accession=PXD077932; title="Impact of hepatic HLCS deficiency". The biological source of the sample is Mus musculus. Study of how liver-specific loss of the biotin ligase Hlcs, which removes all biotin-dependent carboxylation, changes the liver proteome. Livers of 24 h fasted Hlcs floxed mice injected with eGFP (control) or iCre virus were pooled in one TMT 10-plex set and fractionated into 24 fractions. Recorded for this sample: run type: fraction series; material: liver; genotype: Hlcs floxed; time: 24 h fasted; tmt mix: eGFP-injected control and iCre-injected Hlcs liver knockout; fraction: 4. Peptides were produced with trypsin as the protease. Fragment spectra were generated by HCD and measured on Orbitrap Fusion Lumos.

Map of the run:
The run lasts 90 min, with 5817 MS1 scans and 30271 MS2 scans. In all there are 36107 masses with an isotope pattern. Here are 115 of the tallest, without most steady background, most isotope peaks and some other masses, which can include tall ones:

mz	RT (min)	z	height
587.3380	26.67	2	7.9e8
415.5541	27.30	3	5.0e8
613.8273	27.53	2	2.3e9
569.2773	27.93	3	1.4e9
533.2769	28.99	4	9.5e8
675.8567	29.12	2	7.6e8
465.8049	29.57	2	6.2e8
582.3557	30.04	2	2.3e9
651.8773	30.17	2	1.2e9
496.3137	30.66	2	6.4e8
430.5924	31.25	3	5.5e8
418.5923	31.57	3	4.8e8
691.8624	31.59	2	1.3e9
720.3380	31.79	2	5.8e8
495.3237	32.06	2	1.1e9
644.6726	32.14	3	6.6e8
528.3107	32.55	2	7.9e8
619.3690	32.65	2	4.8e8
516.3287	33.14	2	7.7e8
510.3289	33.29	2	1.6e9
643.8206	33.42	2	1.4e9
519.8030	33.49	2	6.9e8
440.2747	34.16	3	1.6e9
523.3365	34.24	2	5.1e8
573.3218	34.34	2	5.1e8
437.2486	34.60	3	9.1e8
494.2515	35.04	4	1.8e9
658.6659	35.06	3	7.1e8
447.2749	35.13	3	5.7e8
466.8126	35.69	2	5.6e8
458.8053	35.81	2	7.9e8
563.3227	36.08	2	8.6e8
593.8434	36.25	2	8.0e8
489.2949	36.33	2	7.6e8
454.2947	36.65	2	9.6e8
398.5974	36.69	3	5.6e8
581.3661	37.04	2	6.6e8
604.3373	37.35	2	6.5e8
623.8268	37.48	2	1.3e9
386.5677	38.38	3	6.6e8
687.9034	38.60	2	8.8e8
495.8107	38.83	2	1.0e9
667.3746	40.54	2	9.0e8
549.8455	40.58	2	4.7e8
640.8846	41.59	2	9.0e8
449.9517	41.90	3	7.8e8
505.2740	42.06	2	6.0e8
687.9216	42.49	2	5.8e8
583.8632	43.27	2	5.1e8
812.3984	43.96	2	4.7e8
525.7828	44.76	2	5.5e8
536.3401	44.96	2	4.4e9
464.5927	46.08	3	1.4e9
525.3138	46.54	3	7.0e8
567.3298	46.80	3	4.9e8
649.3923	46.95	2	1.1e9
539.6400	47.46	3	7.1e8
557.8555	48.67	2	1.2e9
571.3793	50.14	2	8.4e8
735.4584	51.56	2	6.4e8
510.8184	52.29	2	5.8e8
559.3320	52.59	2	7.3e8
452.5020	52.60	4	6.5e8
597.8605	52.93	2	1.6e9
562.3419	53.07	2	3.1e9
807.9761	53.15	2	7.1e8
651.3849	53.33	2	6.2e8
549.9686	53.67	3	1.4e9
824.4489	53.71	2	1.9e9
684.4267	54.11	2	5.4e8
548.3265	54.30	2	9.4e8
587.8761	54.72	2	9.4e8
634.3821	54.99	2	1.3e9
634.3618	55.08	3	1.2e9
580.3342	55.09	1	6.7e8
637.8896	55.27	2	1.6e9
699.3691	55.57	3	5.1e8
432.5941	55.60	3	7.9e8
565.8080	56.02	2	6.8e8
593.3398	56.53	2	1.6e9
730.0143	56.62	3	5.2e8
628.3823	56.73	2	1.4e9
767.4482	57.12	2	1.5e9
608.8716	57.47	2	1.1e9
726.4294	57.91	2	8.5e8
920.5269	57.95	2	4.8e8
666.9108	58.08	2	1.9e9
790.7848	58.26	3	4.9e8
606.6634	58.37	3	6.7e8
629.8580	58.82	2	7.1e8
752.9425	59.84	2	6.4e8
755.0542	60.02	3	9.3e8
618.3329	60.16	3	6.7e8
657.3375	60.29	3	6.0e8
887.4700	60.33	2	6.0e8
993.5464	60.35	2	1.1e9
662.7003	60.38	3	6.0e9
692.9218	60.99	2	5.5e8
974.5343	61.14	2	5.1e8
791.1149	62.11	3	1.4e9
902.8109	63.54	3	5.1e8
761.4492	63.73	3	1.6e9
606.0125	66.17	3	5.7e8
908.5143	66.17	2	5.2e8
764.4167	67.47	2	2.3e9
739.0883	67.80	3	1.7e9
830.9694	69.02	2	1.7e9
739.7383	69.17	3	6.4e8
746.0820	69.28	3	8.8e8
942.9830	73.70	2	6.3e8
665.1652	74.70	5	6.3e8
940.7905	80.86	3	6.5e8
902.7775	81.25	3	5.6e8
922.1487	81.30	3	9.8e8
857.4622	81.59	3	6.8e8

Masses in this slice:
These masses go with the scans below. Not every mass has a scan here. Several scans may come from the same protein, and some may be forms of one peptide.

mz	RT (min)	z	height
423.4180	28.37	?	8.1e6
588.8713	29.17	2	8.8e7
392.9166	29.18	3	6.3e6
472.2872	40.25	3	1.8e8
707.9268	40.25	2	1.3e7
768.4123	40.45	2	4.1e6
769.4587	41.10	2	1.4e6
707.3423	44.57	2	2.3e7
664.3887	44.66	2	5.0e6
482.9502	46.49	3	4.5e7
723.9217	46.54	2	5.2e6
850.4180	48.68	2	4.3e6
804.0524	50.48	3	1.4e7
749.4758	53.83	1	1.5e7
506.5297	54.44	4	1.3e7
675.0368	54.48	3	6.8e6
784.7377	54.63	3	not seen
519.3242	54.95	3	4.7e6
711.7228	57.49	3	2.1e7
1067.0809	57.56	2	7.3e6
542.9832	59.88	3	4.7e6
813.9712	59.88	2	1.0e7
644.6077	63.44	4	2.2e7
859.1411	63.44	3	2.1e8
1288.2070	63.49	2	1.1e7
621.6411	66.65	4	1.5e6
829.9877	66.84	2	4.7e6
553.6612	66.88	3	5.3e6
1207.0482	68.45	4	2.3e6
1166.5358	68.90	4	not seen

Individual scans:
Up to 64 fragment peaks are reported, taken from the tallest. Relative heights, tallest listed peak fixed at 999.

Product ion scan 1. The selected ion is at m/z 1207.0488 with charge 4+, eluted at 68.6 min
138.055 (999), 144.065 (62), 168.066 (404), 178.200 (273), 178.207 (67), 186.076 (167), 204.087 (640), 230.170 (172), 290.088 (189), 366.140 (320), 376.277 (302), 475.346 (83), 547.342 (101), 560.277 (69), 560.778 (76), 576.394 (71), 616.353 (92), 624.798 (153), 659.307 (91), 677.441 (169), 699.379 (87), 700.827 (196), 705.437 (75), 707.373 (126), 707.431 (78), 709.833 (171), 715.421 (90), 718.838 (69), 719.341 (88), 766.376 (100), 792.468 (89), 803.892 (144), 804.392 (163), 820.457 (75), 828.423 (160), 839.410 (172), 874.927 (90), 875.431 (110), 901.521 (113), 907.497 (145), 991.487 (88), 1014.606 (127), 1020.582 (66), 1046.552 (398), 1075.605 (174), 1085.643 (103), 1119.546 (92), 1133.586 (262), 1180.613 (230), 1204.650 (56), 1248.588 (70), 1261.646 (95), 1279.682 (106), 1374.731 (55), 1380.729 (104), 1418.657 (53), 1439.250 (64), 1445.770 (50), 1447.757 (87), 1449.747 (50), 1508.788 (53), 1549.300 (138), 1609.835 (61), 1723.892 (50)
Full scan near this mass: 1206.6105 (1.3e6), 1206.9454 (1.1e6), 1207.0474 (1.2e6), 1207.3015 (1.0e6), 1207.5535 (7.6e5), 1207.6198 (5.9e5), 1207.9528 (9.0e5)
Fragment matches:
376.277: y1
547.342: y3
707.373: y4
820.457: y5
1046.552: y7
1133.586: y8
1261.646: y9
1374.731: y10
1445.770: y11
616.353: b4
715.421: b5
1449.747: b12
138.055: oxonium HexNAc fragment
144.065: oxonium HexNAc fragment
168.066: oxonium HexNAc-2H2O
186.076: oxonium HexNAc-H2O
204.087: oxonium HexNAc
290.088: oxonium NeuGc-H2O
366.140: oxonium HexHexNAc
1447.757: Y0++
1549.300: Y1++
230.170: whole tag
Putative peptide: (+229.16)-SLGEVN(+1929.67)FTATAEALQSPELC(+57.02)GNK(+229.16) picked at isotope +1
Probability correct: 0.90

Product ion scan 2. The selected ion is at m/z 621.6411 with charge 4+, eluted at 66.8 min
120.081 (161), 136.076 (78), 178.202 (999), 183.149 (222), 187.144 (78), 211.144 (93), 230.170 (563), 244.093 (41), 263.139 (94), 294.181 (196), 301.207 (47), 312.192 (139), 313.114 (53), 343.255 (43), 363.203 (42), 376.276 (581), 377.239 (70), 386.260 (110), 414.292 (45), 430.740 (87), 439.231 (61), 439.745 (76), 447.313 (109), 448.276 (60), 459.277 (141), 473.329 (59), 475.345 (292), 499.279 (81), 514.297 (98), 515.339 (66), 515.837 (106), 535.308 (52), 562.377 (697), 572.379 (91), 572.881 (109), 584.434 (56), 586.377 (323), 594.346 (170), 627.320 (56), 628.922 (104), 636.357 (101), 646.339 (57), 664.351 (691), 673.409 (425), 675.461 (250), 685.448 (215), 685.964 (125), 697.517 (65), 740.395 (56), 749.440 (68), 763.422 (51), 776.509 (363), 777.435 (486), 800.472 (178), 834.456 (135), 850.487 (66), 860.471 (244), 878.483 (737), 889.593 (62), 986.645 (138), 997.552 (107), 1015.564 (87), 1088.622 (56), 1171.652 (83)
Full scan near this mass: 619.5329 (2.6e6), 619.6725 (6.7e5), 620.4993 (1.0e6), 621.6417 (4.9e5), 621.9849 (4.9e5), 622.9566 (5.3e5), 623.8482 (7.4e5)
Fragment matches:
376.276: y1
447.313: y2
673.409: y4
515.837: y5++
572.379: y6++
628.922: y7++
301.207: b1
414.292: b2
515.339: b3
586.377: b4
685.448: b5
800.472: b6
1015.564: b8
997.552: b8-H2O
584.434: LLK(+229.16) internal
697.517: LLLK(+229.16) internal
230.170: whole tag
572.881: y6++ M+1
Putative peptide: (+229.16)-ALTAVDQSVLLLK(+229.16)PEAK(+229.16)
Probability correct: 0.99

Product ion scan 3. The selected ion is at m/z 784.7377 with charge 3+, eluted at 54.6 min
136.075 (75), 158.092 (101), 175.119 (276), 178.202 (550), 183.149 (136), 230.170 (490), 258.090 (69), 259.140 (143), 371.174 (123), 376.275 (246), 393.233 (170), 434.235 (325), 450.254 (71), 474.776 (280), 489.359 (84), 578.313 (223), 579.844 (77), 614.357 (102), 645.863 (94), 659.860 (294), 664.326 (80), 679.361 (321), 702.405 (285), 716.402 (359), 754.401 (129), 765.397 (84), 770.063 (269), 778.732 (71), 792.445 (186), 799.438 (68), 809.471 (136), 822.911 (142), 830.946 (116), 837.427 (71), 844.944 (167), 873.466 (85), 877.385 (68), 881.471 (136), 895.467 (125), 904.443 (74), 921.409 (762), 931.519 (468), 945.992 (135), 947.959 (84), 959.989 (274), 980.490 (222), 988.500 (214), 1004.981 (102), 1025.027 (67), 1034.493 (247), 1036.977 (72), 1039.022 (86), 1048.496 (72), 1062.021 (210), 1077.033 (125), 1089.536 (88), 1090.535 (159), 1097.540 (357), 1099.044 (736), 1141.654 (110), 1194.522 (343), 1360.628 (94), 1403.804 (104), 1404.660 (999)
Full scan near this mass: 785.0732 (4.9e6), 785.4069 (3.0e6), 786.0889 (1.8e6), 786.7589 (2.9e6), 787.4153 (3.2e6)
Fragment matches:
175.119: y1
434.235: y4
664.326: y6
921.409: y8
1034.493: y9
1194.522: y10
1404.660: y12
837.427: y14++
980.490: y17++
393.233: b1
450.254: b2
578.313: b3
679.361: b4
792.445: b5
474.776: b6++
579.844: b8++
659.860: b9++
716.402: b10++
844.944: b12++
895.467: b13++
959.989: b14++
988.500: b15++
1039.022: b16++
158.092: y1-NH3
259.140: y2-NH3
931.519: b6-NH3
1141.654: b8-NH3
778.732: parent-H2O+++
258.090: PC(+57.02) internal
371.174: PIC(+57.02) internal
136.075: imm Y
230.170: whole tag
Putative peptide: (+229.16)-YGQTLRPIC(+57.02)LPC(+57.02)TEGTTR
Probability correct: 0.99

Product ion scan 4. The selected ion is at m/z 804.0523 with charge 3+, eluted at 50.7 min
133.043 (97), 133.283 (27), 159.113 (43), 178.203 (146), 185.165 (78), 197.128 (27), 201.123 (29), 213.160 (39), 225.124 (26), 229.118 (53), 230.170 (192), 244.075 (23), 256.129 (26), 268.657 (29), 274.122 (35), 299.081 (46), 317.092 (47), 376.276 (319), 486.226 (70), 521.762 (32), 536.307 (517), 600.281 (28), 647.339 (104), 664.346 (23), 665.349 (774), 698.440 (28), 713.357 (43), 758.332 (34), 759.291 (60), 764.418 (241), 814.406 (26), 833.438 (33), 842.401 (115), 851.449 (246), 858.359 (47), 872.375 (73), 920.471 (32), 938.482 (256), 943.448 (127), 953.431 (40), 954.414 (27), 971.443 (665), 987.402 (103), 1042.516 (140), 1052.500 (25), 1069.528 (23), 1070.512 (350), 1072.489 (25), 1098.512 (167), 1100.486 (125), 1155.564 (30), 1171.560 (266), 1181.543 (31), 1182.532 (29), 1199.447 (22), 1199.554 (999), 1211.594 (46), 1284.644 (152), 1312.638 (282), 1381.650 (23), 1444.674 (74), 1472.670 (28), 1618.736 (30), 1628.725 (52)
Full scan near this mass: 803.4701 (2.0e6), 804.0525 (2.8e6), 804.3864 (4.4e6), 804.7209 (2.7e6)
Fragment matches:
376.276: y1
536.307: y2
268.657: y2++
665.349: y3
764.418: y4
851.449: y5
938.482: y6
1098.512: y7
1211.594: y8
213.160: b2
713.357: b6
842.401: b7
971.443: b8
486.226: b8++
1070.512: b9
1199.554: b10
600.281: b10++
1312.638: b11
1472.670: b12
647.339: y3-H2O
833.438: y5-H2O
920.471: y6-H2O
953.431: b8-H2O
954.414: b8-NH3
1052.500: b9-H2O
1181.543: b10-H2O
1182.532: b10-NH3
1628.725: b14-H2O
185.165: a2
814.406: a7
943.448: a8
1042.516: a9
1171.560: a10
1284.644: a11
1444.674: a12
201.123: EV-CO internal
229.118: EV internal
274.122: LC(+57.02) internal
133.043: imm C(cam)
230.170: whole tag
Putative peptide: VLNDRDEEVELC(+57.02)SSVEC(+57.02)K(+229.16)
Probability correct: 0.99

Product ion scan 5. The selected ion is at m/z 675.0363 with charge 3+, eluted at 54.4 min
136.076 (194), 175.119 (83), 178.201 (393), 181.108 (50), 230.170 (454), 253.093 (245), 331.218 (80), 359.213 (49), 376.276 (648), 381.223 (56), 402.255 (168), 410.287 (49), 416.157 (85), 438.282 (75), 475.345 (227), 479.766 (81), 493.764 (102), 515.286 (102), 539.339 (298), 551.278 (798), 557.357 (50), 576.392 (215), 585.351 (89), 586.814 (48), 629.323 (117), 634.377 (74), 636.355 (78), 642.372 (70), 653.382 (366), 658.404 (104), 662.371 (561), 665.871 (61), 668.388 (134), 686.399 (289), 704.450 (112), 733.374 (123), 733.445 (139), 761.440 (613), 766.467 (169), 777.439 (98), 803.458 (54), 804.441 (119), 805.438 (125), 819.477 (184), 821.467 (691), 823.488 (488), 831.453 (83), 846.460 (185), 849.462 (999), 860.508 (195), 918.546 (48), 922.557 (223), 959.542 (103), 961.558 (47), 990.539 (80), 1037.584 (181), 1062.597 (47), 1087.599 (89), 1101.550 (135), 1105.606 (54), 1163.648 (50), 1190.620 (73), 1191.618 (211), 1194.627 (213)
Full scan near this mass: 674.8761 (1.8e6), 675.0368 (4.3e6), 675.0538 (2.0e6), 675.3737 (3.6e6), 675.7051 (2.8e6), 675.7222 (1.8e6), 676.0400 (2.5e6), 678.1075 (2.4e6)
Fragment matches:
376.276: y1
539.339: y2
653.382: y3
766.467: y4
823.488: y5
922.557: y6
1037.584: y7
438.282: b4
585.351: b5
686.399: b6
849.462: b7
493.764: b8++
1101.550: b9
551.278: b9++
629.323: b11++
636.355: y3-NH3
668.388: b6-H2O
831.453: b7-H2O
410.287: a4
557.357: a5
658.404: a6
821.467: a7
253.093: HD internal
416.157: YHD internal
136.076: imm Y
230.170: whole tag
Putative peptide: RPAIFTYHDVGLNYK(+229.16)
Probability correct: 0.99

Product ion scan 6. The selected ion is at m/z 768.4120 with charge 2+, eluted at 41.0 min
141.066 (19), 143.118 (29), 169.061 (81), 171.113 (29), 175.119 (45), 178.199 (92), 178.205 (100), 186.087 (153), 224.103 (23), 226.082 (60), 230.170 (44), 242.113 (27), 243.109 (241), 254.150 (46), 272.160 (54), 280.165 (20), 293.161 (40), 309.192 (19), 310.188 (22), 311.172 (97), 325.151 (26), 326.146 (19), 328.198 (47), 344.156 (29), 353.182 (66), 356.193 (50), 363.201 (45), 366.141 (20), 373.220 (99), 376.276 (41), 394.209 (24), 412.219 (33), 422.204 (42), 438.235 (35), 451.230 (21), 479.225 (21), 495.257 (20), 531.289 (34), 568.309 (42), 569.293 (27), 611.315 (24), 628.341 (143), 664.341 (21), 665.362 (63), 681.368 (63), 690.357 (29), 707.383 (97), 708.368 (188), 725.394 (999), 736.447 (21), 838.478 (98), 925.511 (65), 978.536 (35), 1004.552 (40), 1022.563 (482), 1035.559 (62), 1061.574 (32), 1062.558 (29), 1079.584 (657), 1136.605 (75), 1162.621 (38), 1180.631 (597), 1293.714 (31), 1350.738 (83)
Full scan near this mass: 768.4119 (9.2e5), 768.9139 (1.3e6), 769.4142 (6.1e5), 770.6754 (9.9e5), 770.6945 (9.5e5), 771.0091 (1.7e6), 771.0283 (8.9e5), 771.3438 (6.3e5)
Fragment matches:
175.119: y1
373.220: y3
531.289: y5
628.341: y6
725.394: y7
838.478: y8
925.511: y9
1022.563: y10
1079.584: y11
1180.631: y12
1293.714: y13
1350.738: y14
186.087: b2
243.109: b3
356.193: b4
611.315: b7
1062.558: b12
707.383: y7-H2O
708.368: y7-NH3
1004.552: y10-H2O
1061.574: y11-H2O
1162.621: y12-H2O
169.061: b2-NH3
226.082: b3-NH3
328.198: a4
143.118: GL-CO internal
171.113: GL internal
224.103: GPS-H2O internal
242.113: GPS internal
254.150: GLT-H2O internal
272.160: GLT internal
353.182: PPGT internal
Putative peptide: GQGLTGPSLPPGTPTR
Probability correct: 0.99

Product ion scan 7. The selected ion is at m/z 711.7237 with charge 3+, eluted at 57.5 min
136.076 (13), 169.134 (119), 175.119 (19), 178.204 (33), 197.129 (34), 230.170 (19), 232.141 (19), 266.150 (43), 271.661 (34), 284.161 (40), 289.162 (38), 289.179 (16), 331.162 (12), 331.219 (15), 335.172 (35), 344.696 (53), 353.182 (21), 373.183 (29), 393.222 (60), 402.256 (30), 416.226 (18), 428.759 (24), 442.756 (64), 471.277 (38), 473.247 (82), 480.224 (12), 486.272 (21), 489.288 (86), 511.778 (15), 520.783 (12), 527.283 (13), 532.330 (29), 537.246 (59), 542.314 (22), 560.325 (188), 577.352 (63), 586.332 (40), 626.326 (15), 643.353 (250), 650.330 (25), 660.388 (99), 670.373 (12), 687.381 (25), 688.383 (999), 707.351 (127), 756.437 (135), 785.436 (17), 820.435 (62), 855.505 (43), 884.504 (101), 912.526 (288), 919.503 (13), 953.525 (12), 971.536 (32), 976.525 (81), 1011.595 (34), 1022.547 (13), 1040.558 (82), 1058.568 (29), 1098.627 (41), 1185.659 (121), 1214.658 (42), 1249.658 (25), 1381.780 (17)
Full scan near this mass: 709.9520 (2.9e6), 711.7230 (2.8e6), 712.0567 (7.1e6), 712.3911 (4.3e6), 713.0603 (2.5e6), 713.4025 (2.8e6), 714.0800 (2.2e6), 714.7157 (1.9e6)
Fragment matches:
175.119: y1
232.141: y2
480.224: y4
537.246: y5
650.330: y6
707.351: y7
820.435: y8
919.503: y9
976.525: y10
1249.658: y13
331.219: b1
402.256: b2
489.288: b3
560.325: b4
688.383: b5
785.436: b6
884.504: b7
971.536: b8
1058.568: b9
1214.658: b11
416.226: y4-CH4SO
473.247: y5-CH4SO
586.332: y6-CH4SO
643.353: y7-CH4SO
756.437: y8-CH4SO
855.505: y9-CH4SO
912.526: y10-CH4SO
1011.595: y11-CH4SO
1098.627: y12-CH4SO
1185.659: y13-CH4SO
1381.780: y15-CH4SO
471.277: b3-H2O
542.314: b4-H2O
670.373: b5-H2O
953.525: b8-H2O
1040.558: b9-H2O
532.330: a4
660.388: a5
169.134: PV-CO internal
197.129: PV internal
266.150: PVS-H2O internal
284.161: PVS internal
331.162: SSVG internal
527.283: PVSSVG internal
230.170: whole tag
Putative peptide: (+229.16)-TASAQPVSSVGVLGLGTM(+15.99)GR
Probability correct: 0.99

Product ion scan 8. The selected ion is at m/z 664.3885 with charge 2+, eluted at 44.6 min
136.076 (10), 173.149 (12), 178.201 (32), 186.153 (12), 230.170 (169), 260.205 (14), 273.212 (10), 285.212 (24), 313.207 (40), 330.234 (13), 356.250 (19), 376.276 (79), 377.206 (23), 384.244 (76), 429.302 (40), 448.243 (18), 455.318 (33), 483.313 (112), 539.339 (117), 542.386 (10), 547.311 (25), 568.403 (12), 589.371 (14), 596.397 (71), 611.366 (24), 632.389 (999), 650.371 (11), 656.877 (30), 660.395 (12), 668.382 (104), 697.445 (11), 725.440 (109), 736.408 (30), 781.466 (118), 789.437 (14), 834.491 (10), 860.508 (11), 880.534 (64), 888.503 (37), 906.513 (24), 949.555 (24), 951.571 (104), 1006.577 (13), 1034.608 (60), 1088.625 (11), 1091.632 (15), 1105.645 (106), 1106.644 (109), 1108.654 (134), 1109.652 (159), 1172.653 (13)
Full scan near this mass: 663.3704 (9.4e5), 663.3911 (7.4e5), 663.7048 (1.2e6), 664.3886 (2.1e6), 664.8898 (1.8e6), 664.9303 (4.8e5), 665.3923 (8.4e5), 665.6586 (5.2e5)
Fragment matches:
376.276: y1
539.339: y2
668.382: y3
781.466: y4
880.534: y5
951.571: y6
377.206: b1
448.243: b2
547.311: b3
660.395: b4
789.437: b5
650.371: y3-H2O
384.244: b2-CH4SO
483.313: b3-CH4SO
596.397: b4-CH4SO
725.440: b5-CH4SO
888.503: b6-CH4SO
632.389: parent-CH4SO++
136.076: imm Y
230.170: whole tag
Putative peptide: (+229.16)-M(+15.99)AVIEYK(+229.16)
Probability correct: 0.99

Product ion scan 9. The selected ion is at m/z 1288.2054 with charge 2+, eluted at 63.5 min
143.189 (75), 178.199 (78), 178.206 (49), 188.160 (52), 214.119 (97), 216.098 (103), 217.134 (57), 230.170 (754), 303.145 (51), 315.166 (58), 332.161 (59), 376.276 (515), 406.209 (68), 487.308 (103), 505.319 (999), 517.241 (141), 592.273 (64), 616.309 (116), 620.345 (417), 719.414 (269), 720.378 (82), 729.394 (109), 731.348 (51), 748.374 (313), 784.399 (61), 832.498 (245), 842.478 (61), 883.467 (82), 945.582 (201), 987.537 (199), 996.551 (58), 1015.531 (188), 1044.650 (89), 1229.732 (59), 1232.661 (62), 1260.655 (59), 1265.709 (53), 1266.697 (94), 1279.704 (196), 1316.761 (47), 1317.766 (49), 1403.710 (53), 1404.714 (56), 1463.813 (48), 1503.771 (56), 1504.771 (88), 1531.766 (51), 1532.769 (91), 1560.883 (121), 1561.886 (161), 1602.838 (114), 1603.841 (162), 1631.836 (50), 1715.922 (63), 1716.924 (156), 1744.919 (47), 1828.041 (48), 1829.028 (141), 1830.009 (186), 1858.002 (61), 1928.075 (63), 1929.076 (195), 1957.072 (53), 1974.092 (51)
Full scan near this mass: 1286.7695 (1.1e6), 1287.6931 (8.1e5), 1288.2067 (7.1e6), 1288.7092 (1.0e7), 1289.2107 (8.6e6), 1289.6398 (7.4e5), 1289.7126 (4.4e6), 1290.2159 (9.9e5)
Fragment matches:
376.276: y1
505.319: y2
620.345: y3
719.414: y4
832.498: y5
945.582: y6
1044.650: y7
1229.732: y9
1316.761: y10
1560.883: y12
1828.041: y15
214.119: b2
315.166: b3
592.273: b5
748.374: b6
1015.531: b9
1403.710: b13
1531.766: b14
487.308: y2-H2O
731.348: b6-NH3
720.378: a6
987.537: a9
1503.771: a14
1279.704: parent-NH3++
216.098: NT internal
332.161: PFS internal
517.241: PFSGQ internal
616.309: PFSGQV internal
230.170: whole tag
1317.766: y10 M+1
1404.714: b13 M+1
1504.771: a14 M+1
1532.769: b14 M+1
1561.886: y12 M+1
Putative peptide: VNTNYRPGLPFSGQVLLVDEK(+229.16)
Probability correct: 0.99

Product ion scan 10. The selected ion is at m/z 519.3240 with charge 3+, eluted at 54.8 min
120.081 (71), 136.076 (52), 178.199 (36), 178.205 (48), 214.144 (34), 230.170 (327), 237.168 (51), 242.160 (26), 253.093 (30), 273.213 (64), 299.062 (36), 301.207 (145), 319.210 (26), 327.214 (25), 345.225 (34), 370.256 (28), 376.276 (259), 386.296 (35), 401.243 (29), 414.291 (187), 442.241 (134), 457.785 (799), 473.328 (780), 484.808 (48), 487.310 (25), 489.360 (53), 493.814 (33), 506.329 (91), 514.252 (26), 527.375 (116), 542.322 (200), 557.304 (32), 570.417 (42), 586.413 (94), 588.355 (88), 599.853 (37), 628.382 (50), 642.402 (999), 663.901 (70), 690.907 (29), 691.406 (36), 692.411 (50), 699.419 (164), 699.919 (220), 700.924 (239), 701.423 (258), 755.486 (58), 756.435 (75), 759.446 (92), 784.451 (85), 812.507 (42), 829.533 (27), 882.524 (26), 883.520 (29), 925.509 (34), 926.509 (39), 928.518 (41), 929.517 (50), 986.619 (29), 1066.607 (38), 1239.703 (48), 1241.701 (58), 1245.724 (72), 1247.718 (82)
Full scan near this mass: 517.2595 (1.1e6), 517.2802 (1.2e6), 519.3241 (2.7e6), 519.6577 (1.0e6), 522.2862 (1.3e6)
Fragment matches:
376.276: y1
473.328: y2
237.168: y2++
588.355: y3
401.243: y5++
457.785: y6++
628.382: y9++
301.207: b1
414.291: b2
527.375: b3
642.402: b4
755.486: b5
812.507: b6
484.808: b7++
542.322: b8++
784.451: y5-NH3
1066.607: b8-NH3
273.213: a1
386.296: a2
327.214: IGR internal
442.241: DIGR internal
230.170: whole tag
Putative peptide: (+229.16)-ALLDIGRDPK(+229.16)
Probability correct: 0.99

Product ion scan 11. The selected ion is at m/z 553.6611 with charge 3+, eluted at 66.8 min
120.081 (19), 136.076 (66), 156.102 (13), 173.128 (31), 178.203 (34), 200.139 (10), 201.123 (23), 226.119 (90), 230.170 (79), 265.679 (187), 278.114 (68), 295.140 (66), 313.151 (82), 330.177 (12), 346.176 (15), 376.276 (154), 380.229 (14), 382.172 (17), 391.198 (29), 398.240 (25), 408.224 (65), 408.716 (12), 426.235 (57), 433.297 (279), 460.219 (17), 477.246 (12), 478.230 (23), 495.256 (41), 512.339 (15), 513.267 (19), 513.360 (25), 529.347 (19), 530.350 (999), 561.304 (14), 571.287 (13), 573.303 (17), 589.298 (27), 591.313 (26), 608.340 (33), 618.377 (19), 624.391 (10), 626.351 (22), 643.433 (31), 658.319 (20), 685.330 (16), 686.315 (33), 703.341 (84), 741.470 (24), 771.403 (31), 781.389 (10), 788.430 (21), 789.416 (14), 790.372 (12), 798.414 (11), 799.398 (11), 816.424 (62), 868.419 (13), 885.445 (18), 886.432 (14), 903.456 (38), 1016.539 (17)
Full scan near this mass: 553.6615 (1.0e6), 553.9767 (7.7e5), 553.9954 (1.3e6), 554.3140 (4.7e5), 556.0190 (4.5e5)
Fragment matches:
376.276: y1
433.297: y2
530.350: y3
265.679: y3++
643.433: y4
201.123: b2
426.235: b4
513.267: b5
626.351: b6
789.416: b7
903.456: b8
1016.539: b9
512.339: y3-H2O
408.224: b4-H2O
495.256: b5-H2O
608.340: b6-H2O
771.403: b7-H2O
885.445: b8-H2O
886.432: b8-NH3
173.128: a2
398.240: a4
226.119: PQ internal
278.114: YN internal
295.140: SPQ-H2O internal
313.151: SPQ internal
391.198: IYN internal
478.230: SIYN internal
589.298: PQSIY internal
703.341: PQSIYN internal
136.076: imm Y
230.170: whole tag
Putative peptide: LSPQSIYNLLPGK(+229.16)
Probability correct: 0.99

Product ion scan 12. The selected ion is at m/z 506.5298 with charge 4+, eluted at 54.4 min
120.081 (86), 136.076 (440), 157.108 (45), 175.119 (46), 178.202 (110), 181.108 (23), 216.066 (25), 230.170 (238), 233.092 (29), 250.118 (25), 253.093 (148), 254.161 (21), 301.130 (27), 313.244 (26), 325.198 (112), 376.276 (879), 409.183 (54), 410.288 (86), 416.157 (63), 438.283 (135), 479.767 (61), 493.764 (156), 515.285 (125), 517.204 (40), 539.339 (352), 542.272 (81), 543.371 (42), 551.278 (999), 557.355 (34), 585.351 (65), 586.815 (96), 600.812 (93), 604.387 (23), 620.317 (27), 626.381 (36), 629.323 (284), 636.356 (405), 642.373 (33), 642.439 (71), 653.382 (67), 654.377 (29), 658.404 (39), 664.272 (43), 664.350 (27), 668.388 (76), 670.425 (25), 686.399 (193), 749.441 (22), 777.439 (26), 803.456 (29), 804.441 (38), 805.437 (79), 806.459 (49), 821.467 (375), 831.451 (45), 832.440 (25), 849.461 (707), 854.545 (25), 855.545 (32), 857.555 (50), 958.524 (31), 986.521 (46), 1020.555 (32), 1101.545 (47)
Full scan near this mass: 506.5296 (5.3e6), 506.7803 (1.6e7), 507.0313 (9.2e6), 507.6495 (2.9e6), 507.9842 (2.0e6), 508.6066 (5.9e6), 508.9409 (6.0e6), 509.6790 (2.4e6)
The same neutral mass as scan 5, at another charge and at about the same time. The peaks in common include scan 5's b7, b8++, b9, b9++, b11++, y1, y2 and y3.
Fragment matches:
376.276: y1
539.339: y2
653.382: y3
254.161: b2
325.198: b3
438.283: b4
585.351: b5
686.399: b6
849.461: b7
986.521: b8
493.764: b8++
1101.545: b9
551.278: b9++
600.812: b10++
629.323: b11++
636.356: y3-NH3
749.441: y4-NH3
806.459: y5-NH3
1020.555: y7-NH3
668.388: b6-H2O
831.451: b7-H2O
832.440: b7-NH3
542.272: b9-H2O++
620.317: b11-H2O++
410.288: a4
557.355: a5
658.404: a6
821.467: a7
958.524: a8
253.093: HD internal
301.130: YH internal
409.183: HDVG internal
416.157: YHD internal
517.204: TYHD internal
120.081: imm F
136.076: imm Y
230.170: whole tag
Putative peptide: RPAIFTYHDVGLNYK(+229.16)
Probability correct: 0.99

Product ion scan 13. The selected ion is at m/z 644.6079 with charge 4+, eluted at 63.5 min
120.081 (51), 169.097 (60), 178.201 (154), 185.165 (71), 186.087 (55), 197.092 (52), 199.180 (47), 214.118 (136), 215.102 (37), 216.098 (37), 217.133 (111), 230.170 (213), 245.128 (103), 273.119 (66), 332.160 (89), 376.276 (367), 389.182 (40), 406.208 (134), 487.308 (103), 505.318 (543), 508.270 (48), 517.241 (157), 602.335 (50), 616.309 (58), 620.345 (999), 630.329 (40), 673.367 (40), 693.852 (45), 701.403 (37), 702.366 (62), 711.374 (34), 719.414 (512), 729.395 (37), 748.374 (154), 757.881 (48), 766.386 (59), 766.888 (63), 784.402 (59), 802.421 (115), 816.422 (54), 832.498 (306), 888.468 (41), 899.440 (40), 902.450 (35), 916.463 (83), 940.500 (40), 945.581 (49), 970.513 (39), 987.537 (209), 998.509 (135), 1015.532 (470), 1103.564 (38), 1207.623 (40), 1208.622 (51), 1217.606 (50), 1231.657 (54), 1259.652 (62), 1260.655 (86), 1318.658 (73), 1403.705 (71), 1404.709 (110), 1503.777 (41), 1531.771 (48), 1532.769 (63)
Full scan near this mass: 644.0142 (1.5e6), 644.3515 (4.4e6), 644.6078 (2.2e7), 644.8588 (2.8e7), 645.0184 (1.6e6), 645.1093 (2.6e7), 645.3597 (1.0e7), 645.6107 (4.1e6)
The same neutral mass as scan 9, at another charge and at about the same time. Recurring here: that scan's b13, b14, y1, y2, y3, y4, y5 and y6.
Fragment matches:
376.276: y1
505.318: y2
620.345: y3
719.414: y4
832.498: y5
945.581: y6
214.118: b2
748.374: b6
902.450: b8
1015.532: b9
508.270: b9++
1259.652: b11
630.329: b11++
1403.705: b13
1531.771: b14
766.386: b14++
487.308: y2-H2O
602.335: y3-H2O
701.403: y4-H2O
197.092: b2-NH3
998.509: b9-NH3
987.537: a9
1231.657: a11
1503.777: a14
186.087: GQ internal
215.102: VD internal
216.098: NT internal
217.133: PF-CO internal
245.128: PF internal
273.119: SGQ internal
332.160: PFS internal
389.182: PFSG internal
517.241: PFSGQ internal
616.309: PFSGQV internal
120.081: imm F
230.170: whole tag
766.888: b14++ M+1
1260.655: b11 M+1
1404.709: b13 M+1
1532.769: b14 M+1
Putative peptide: VNTNYRPGLPFSGQVLLVDEK(+229.16)
Probability correct: 0.99

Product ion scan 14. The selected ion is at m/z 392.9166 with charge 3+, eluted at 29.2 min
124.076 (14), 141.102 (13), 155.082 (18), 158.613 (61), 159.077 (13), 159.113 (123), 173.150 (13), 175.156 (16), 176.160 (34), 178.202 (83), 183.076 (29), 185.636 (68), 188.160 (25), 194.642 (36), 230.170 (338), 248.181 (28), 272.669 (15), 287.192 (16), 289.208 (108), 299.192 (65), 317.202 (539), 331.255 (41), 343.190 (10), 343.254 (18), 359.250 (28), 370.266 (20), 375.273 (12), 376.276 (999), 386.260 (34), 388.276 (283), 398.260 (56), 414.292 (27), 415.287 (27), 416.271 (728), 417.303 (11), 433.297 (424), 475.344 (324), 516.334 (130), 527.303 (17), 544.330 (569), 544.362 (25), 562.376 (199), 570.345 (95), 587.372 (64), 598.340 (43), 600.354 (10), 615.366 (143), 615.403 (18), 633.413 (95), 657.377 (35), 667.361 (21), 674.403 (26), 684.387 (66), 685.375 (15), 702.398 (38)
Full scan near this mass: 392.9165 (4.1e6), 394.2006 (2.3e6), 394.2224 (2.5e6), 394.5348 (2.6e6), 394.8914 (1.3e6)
Fragment matches:
376.276: y1
475.344: y2
562.376: y3
633.413: y4
317.202: b1
416.271: b2
544.330: b3
615.366: b4
702.398: b5
359.250: y1-NH3
544.362: y3-H2O
615.403: y4-H2O
398.260: b2-H2O
527.303: b3-NH3
598.340: b4-NH3
684.387: b5-H2O
685.375: b5-NH3
289.208: a1
388.276: a2
516.334: a3
587.372: a4
674.403: a5
159.077: AS internal
230.170: whole tag
Putative peptide: (+229.16)-SVQASVK(+229.16)
Probability correct: 0.99

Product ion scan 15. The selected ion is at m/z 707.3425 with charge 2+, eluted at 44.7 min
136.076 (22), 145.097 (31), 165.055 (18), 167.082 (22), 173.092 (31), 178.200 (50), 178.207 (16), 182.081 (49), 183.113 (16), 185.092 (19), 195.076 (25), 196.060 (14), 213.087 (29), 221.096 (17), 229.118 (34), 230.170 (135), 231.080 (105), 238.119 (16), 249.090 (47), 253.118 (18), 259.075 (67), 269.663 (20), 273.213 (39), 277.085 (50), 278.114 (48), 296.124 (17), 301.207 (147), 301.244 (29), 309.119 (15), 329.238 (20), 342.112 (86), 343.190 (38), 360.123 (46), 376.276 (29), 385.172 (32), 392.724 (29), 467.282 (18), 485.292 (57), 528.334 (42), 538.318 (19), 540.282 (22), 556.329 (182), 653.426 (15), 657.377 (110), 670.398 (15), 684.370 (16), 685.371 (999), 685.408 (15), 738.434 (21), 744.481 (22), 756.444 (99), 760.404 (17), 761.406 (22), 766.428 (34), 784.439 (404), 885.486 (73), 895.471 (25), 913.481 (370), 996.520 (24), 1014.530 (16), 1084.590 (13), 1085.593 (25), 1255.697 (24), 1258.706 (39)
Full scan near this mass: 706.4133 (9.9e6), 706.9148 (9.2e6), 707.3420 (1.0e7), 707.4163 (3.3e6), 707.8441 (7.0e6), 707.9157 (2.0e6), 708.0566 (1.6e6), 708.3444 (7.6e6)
Fragment matches:
182.081: y1
253.118: y2
301.207: b1
485.292: b3
556.329: b4
685.371: b5
784.439: b6
913.481: b7
467.282: b3-H2O
538.318: b4-H2O
766.428: b6-H2O
895.471: b7-H2O
996.520: b8-CH4SO
273.213: a1
528.334: a4
657.377: a5
756.444: a6
885.486: a7
145.097: TA-CO internal
167.082: PS-H2O internal
173.092: TA internal
185.092: PS internal
221.096: M(+15.99)T-CO internal
229.118: EV internal
231.080: M(+15.99)T-H2O internal
249.090: M(+15.99)T internal
259.075: EM(+15.99)-H2O internal
277.085: EM(+15.99) internal
385.172: PSAE internal
136.076: imm Y
230.170: whole tag
Putative peptide: (+229.16)-APSAEVEM(+15.99)TAY
Probability correct: 0.90
Competing matches: (+229.16)-APSAEVETM(+15.99)AY (prob. 0.05)
The peaks leave doubt about the order of one residue pair.

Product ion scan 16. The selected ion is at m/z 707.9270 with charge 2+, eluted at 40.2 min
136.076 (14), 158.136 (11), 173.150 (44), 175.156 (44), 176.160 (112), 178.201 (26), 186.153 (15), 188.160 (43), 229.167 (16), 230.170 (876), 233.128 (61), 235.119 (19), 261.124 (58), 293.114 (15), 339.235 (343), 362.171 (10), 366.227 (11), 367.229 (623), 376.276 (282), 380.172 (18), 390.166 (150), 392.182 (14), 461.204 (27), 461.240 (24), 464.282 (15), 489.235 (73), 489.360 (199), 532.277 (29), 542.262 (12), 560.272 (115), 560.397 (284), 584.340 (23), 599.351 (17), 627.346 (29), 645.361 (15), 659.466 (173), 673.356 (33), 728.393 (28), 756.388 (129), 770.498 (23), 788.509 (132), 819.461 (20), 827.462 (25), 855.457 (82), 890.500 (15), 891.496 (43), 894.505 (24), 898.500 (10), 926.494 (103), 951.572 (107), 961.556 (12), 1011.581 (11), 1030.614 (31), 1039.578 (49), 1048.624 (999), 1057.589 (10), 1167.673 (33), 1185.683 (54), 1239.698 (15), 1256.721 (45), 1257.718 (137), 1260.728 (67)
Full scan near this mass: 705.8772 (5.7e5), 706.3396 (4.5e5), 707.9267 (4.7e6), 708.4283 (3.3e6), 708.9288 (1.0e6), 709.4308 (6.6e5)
Fragment matches:
376.276: y1
489.360: y2
560.397: y3
659.466: y4
788.509: y5
951.572: y6
1048.624: y7
367.229: b1
464.282: b2
627.346: b3
756.388: b4
855.457: b5
926.494: b6
1039.578: b7
770.498: y5-H2O
1030.614: y7-H2O
339.235: a1
599.351: a3
728.393: a4
827.462: a5
898.500: a6
1011.581: a7
233.128: PY-CO internal
261.124: PY internal
293.114: YE internal
390.166: PYE internal
392.182: YEV internal
489.235: PYEV internal
560.272: PYEVA internal
673.356: PYEVAI internal
136.076: imm Y
230.170: whole tag
Putative peptide: (+229.16)-HPYEVAIK(+229.16)
Probability correct: 0.99

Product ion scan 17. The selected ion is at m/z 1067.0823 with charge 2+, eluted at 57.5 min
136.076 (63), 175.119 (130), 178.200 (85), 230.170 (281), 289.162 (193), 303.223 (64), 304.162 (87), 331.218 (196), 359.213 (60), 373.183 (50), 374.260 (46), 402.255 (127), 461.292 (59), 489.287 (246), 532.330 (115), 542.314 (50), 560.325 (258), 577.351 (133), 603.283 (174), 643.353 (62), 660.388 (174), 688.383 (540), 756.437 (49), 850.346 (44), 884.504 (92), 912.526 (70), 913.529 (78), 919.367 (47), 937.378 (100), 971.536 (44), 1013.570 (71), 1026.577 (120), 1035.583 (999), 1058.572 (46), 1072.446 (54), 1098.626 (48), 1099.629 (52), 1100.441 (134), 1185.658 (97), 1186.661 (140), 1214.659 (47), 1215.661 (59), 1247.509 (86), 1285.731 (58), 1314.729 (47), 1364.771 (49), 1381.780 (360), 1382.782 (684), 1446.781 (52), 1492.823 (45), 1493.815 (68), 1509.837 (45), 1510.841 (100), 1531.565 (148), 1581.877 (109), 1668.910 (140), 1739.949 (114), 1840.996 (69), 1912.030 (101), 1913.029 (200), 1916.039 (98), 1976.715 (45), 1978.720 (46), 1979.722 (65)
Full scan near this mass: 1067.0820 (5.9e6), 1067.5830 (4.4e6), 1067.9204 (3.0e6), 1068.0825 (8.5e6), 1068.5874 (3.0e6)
Same neutral mass as scan 7, in a different charge state and at about the same time. Shared peaks include that scan's b3, b4, b5, b7, b8, b9, b11 and y1.
Fragment matches:
175.119: y1
331.218: b1
402.255: b2
489.287: b3
560.325: b4
688.383: b5
884.504: b7
971.536: b8
1058.572: b9
1214.659: b11
643.353: y7-CH4SO
756.437: y8-CH4SO
912.526: y10-CH4SO
1098.626: y12-CH4SO
1185.658: y13-CH4SO
1381.780: y15-CH4SO
1509.837: y16-CH4SO
542.314: b4-H2O
303.223: a1
374.260: a2
461.292: a3
532.330: a4
660.388: a5
1186.661: a11
230.170: whole tag
913.529: y10-CH4SO M+1
1099.629: y12-CH4SO M+1
1215.661: b11 M+1
Putative peptide: (+229.16)-TASAQPVSSVGVLGLGTM(+15.99)GR
Probability correct: 0.99

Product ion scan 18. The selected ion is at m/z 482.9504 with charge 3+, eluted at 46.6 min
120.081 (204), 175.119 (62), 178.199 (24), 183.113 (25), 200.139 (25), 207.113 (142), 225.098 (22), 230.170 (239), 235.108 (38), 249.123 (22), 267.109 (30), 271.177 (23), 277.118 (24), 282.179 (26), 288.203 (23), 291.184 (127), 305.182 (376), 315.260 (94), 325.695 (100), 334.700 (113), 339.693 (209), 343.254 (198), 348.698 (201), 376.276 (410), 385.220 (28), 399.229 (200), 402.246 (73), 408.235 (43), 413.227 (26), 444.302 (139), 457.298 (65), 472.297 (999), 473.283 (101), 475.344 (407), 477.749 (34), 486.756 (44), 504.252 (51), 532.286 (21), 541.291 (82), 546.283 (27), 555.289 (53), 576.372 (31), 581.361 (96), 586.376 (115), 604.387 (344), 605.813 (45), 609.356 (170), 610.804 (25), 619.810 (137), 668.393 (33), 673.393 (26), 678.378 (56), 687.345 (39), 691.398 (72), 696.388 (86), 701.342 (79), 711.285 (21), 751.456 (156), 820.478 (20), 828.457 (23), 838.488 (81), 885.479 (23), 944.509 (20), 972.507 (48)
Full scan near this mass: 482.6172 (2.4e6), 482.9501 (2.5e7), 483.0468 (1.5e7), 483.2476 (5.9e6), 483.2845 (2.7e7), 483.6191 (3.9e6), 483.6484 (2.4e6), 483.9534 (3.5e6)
Fragment matches:
376.276: y1
475.344: y2
604.387: y3
751.456: y4
838.488: y5
343.254: b1
472.297: b2
609.356: b3
305.182: b3++
696.388: b4
348.698: b4++
972.507: b6
486.756: b6++
586.376: y3-H2O
820.478: y5-H2O
678.378: b4-H2O
339.693: b4-H2O++
413.227: b5-H2O++
477.749: b6-H2O++
315.260: a1
444.302: a2
581.361: a3
668.393: a4
944.509: a6
207.113: SF-CO internal
225.098: HS internal
235.108: SF internal
249.123: FE-CO internal
267.109: EH internal
277.118: FE internal
120.081: imm F
230.170: whole tag
Putative peptide: (+229.16)-IEHSFEVK(+229.16)
Probability correct: 0.99
Another precursor seems to contribute: (+229.16)-LNFSHGSHEYHAESIANIR (5+), giving y1 175.119, y2 288.203, y3 402.246, b2 457.298, y4 473.283, b4 691.398, b5 828.457, b6 885.479

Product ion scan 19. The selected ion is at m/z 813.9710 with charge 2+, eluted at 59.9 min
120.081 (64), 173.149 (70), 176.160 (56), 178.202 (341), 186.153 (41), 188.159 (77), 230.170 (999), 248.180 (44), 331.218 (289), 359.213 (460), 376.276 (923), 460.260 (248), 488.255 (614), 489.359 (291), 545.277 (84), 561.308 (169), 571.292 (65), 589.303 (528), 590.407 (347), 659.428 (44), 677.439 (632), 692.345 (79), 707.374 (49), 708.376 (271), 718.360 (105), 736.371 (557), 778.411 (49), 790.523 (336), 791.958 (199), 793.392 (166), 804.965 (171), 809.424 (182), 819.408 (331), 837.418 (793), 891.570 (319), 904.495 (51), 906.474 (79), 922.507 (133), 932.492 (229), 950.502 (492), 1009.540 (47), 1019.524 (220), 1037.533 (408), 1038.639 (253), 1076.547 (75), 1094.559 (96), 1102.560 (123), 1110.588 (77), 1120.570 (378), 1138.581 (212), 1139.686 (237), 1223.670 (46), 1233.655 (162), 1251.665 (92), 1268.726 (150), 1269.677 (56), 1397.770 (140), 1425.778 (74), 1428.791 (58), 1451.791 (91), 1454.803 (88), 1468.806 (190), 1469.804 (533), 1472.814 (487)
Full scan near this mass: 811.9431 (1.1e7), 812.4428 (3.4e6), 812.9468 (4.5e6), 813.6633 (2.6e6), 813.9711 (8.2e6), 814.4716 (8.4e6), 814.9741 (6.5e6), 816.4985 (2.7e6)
Fragment matches:
376.276: y1
489.359: y2
590.407: y3
677.439: y4
790.523: y5
891.570: y6
1038.639: y7
1139.686: y8
1268.726: y9
359.213: b1
488.255: b2
589.303: b3
736.371: b4
837.418: b5
950.502: b6
1037.533: b7
1138.581: b8
1251.665: b9
659.428: y4-H2O
571.292: b3-H2O
718.360: b4-H2O
819.408: b5-H2O
932.492: b6-H2O
1019.524: b7-H2O
1120.570: b8-H2O
1233.655: b9-H2O
331.218: a1
460.260: a2
561.308: a3
708.376: a4
809.424: a5
922.507: a6
1009.540: a7
1110.588: a8
1223.670: a9
804.965: parent-H2O++
120.081: imm F
230.170: whole tag
Putative peptide: (+229.16)-EETFTLSTIK(+229.16)
Probability correct: 0.99

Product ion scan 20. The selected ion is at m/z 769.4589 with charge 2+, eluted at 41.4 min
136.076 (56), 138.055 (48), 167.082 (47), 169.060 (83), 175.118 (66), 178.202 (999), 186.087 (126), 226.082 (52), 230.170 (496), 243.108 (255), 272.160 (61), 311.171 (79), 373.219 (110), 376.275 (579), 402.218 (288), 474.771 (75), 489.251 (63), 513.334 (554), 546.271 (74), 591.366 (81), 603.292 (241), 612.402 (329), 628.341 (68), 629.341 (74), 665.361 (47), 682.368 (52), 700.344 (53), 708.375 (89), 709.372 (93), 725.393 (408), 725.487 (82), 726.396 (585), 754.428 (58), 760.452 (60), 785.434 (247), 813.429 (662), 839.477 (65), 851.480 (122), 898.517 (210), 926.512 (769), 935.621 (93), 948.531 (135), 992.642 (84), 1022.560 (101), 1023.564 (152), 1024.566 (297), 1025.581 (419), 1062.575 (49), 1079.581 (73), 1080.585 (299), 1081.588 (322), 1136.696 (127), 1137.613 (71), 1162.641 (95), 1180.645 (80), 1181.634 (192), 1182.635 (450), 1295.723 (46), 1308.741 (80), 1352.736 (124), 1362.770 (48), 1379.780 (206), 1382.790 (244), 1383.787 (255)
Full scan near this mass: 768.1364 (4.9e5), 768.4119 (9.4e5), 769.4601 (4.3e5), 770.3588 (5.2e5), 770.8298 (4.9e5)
Fragment matches:
376.275: y1
513.334: y2
612.402: y3
725.487: y4
935.621: y6
992.642: y7
1136.696: y9
402.218: b2
489.251: b3
546.271: b4
603.292: b5
700.344: b6
813.429: b7
926.512: b8
1025.581: b9
1162.641: b10
785.434: a7
898.517: a8
760.452: parent-H2O++
230.170: whole tag
Putative peptide: (+229.16)-GDSGGPLIVHK(+229.16)
Probability correct: 0.99

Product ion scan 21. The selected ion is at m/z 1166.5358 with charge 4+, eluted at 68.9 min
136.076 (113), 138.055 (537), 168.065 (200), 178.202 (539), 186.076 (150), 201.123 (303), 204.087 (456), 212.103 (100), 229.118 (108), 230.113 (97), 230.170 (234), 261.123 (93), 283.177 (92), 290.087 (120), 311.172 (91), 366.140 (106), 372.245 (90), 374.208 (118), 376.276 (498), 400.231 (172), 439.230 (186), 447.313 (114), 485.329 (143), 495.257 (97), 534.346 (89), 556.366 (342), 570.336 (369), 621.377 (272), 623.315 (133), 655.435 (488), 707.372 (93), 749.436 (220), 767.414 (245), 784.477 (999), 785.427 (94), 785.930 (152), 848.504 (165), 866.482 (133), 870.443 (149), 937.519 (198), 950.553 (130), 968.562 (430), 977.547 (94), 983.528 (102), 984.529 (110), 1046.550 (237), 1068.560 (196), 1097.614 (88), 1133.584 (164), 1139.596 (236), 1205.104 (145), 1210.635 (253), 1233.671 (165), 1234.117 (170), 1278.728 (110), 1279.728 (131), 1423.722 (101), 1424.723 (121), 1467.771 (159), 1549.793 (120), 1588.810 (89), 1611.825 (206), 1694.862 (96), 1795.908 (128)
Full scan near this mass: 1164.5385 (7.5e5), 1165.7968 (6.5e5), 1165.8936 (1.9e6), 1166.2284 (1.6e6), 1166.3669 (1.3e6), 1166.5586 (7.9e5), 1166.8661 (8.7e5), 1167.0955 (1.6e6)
Fragment matches: none
Putative peptide: unassigned

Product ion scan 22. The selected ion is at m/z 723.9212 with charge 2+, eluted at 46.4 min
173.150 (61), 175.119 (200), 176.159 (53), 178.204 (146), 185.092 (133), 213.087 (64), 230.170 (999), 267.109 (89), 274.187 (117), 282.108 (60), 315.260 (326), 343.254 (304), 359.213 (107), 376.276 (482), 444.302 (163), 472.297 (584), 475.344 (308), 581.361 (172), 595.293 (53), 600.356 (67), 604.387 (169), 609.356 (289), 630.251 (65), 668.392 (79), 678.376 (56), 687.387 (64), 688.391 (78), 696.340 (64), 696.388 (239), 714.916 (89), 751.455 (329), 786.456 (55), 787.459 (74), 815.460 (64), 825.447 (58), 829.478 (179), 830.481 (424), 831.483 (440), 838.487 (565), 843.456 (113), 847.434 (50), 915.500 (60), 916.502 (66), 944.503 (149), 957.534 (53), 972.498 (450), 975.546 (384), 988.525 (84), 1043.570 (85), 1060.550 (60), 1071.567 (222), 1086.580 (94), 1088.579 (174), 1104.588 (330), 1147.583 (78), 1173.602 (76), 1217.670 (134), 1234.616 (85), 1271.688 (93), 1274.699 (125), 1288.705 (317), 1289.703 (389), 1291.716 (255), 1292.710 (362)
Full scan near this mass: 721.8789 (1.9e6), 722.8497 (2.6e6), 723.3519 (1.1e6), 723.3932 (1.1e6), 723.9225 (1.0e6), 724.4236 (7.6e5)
Same neutral mass as scan 18, in a different charge state and at about the same time. Recurring here: scan 18's b3, b4, b6, y1, y2, y3, y4 and y5.
Fragment matches:
376.276: y1
475.344: y2
604.387: y3
751.455: y4
838.487: y5
975.546: y6
1104.588: y7
343.254: b1
472.297: b2
609.356: b3
696.388: b4
843.456: b5
972.498: b6
1071.567: b7
957.534: y6-H2O
1086.580: y7-H2O
678.376: b4-H2O
825.447: b5-H2O
315.260: a1
444.302: a2
581.361: a3
668.392: a4
815.460: a5
944.503: a6
1043.570: a7
714.916: parent-H2O++
267.109: EH internal
230.170: whole tag
Putative peptide: (+229.16)-IEHSFEVK(+229.16)
Probability correct: 0.99

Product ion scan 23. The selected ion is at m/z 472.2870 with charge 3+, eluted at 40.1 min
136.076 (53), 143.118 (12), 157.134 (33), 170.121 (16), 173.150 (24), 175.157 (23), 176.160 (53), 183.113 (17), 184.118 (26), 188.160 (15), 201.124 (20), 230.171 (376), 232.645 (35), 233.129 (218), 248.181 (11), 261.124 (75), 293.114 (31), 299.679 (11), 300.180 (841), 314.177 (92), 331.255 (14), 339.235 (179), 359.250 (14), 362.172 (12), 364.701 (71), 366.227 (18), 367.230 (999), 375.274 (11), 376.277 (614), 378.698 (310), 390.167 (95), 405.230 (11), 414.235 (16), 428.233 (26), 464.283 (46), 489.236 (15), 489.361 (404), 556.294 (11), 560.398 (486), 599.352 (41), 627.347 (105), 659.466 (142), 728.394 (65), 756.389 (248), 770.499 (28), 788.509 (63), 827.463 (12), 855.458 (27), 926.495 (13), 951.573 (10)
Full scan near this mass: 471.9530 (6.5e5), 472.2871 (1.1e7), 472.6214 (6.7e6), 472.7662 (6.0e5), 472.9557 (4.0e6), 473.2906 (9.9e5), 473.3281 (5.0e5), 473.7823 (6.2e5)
Same neutral mass as scan 16, at another charge and at about the same time. Recurring here: that scan's b5, b6, y1, y2, y3, y4, y5 and y6.
Fragment matches:
376.277: y1
489.361: y2
560.398: y3
659.466: y4
788.509: y5
951.573: y6
367.230: b1
184.118: b1++
464.283: b2
232.645: b2++
627.347: b3
314.177: b3++
756.389: b4
378.698: b4++
855.458: b5
428.233: b5++
926.495: b6
359.250: y1-NH3
770.499: y5-H2O
339.235: a1
599.352: a3
728.394: a4
827.463: a5
233.129: PY-CO internal
261.124: PY internal
293.114: YE internal
390.167: PYE internal
489.236: PYEV internal
136.076: imm Y
230.171: whole tag
Putative peptide: (+229.16)-HPYEVAIK(+229.16)
Probability correct: 0.99

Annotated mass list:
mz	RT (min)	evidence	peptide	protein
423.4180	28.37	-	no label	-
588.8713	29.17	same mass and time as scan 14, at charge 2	(+229.16)-SVQASVK(+229.16)	Ehhadh
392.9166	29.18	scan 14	(+229.16)-SVQASVK(+229.16)	Ehhadh
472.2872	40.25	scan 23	(+229.16)-HPYEVAIK(+229.16)	Ehhadh
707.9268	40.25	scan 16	(+229.16)-HPYEVAIK(+229.16)	Ehhadh
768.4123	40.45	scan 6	GQGLTGPSLPPGTPTR	Ehhadh
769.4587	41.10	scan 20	(+229.16)-GDSGGPLIVHK(+229.16)	Cfb
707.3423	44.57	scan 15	(+229.16)-APSAEVEM(+15.99)TAY	Pzp (or a close relative)
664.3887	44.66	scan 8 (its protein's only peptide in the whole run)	(+229.16)-M(+15.99)AVIEYK(+229.16)	Mrpl17 (rests on one peptide)
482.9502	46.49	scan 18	(+229.16)-IEHSFEVK(+229.16)	Pzp
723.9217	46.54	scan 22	(+229.16)-IEHSFEVK(+229.16)	Pzp
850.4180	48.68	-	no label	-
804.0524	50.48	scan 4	VLNDRDEEVELC(+57.02)SSVEC(+57.02)K(+229.16)	Cluh
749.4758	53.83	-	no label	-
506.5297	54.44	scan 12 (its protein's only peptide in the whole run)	RPAIFTYHDVGLNYK(+229.16)	Ndrg2 (rests on one peptide)
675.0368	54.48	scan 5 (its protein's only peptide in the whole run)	RPAIFTYHDVGLNYK(+229.16)	Ndrg2 (rests on one peptide)
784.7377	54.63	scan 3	(+229.16)-YGQTLRPIC(+57.02)LPC(+57.02)TEGTTR	Cfb
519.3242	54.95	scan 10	(+229.16)-ALLDIGRDPK(+229.16)	Cfb
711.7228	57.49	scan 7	(+229.16)-TASAQPVSSVGVLGLGTM(+15.99)GR	Ehhadh
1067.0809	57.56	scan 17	(+229.16)-TASAQPVSSVGVLGLGTM(+15.99)GR	Ehhadh
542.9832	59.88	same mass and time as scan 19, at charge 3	(+229.16)-EETFTLSTIK(+229.16)	Copg1
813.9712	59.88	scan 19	(+229.16)-EETFTLSTIK(+229.16)	Copg1
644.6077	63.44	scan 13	VNTNYRPGLPFSGQVLLVDEK(+229.16)	Pzp
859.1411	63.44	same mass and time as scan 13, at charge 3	VNTNYRPGLPFSGQVLLVDEK(+229.16)	Pzp
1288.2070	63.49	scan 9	VNTNYRPGLPFSGQVLLVDEK(+229.16)	Pzp
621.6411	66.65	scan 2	(+229.16)-ALTAVDQSVLLLK(+229.16)PEAK(+229.16)	Pzp
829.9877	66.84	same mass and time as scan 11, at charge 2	LSPQSIYNLLPGK(+229.16)	Pzp
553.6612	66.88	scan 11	LSPQSIYNLLPGK(+229.16)	Pzp
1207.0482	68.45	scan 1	(+229.16)-SLGEVN(+1929.67)FTATAEALQSPELC(+57.02)GNK(+229.16) picked at isotope +1	Pzp
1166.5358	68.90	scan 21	no label	-

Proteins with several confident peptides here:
- Scans 1, 2, 9, 11, 13, 15, 18 and 22: 6 peptides of Pregnancy zone protein (Pzp, Q61838). These scans cover residues 213-220, 354-374, 595-624, 876-898 and 1214-1224 of its 1495 residues. 1 of the peptides could also come from a close relative.
- Scans 3, 10 and 20: 3 peptides of Complement factor B (Cfb, P04186). These scans cover residues 404-413, 585-602 and 694-704 of its 761 residues.
- Scans 6, 7, 14, 16, 17 and 23: 4 peptides of Peroxisomal bifunctional enzyme (Ehhadh, Q9DBM2). These scans cover residues 234-248, 289-308 and 531-546 of its 718 residues.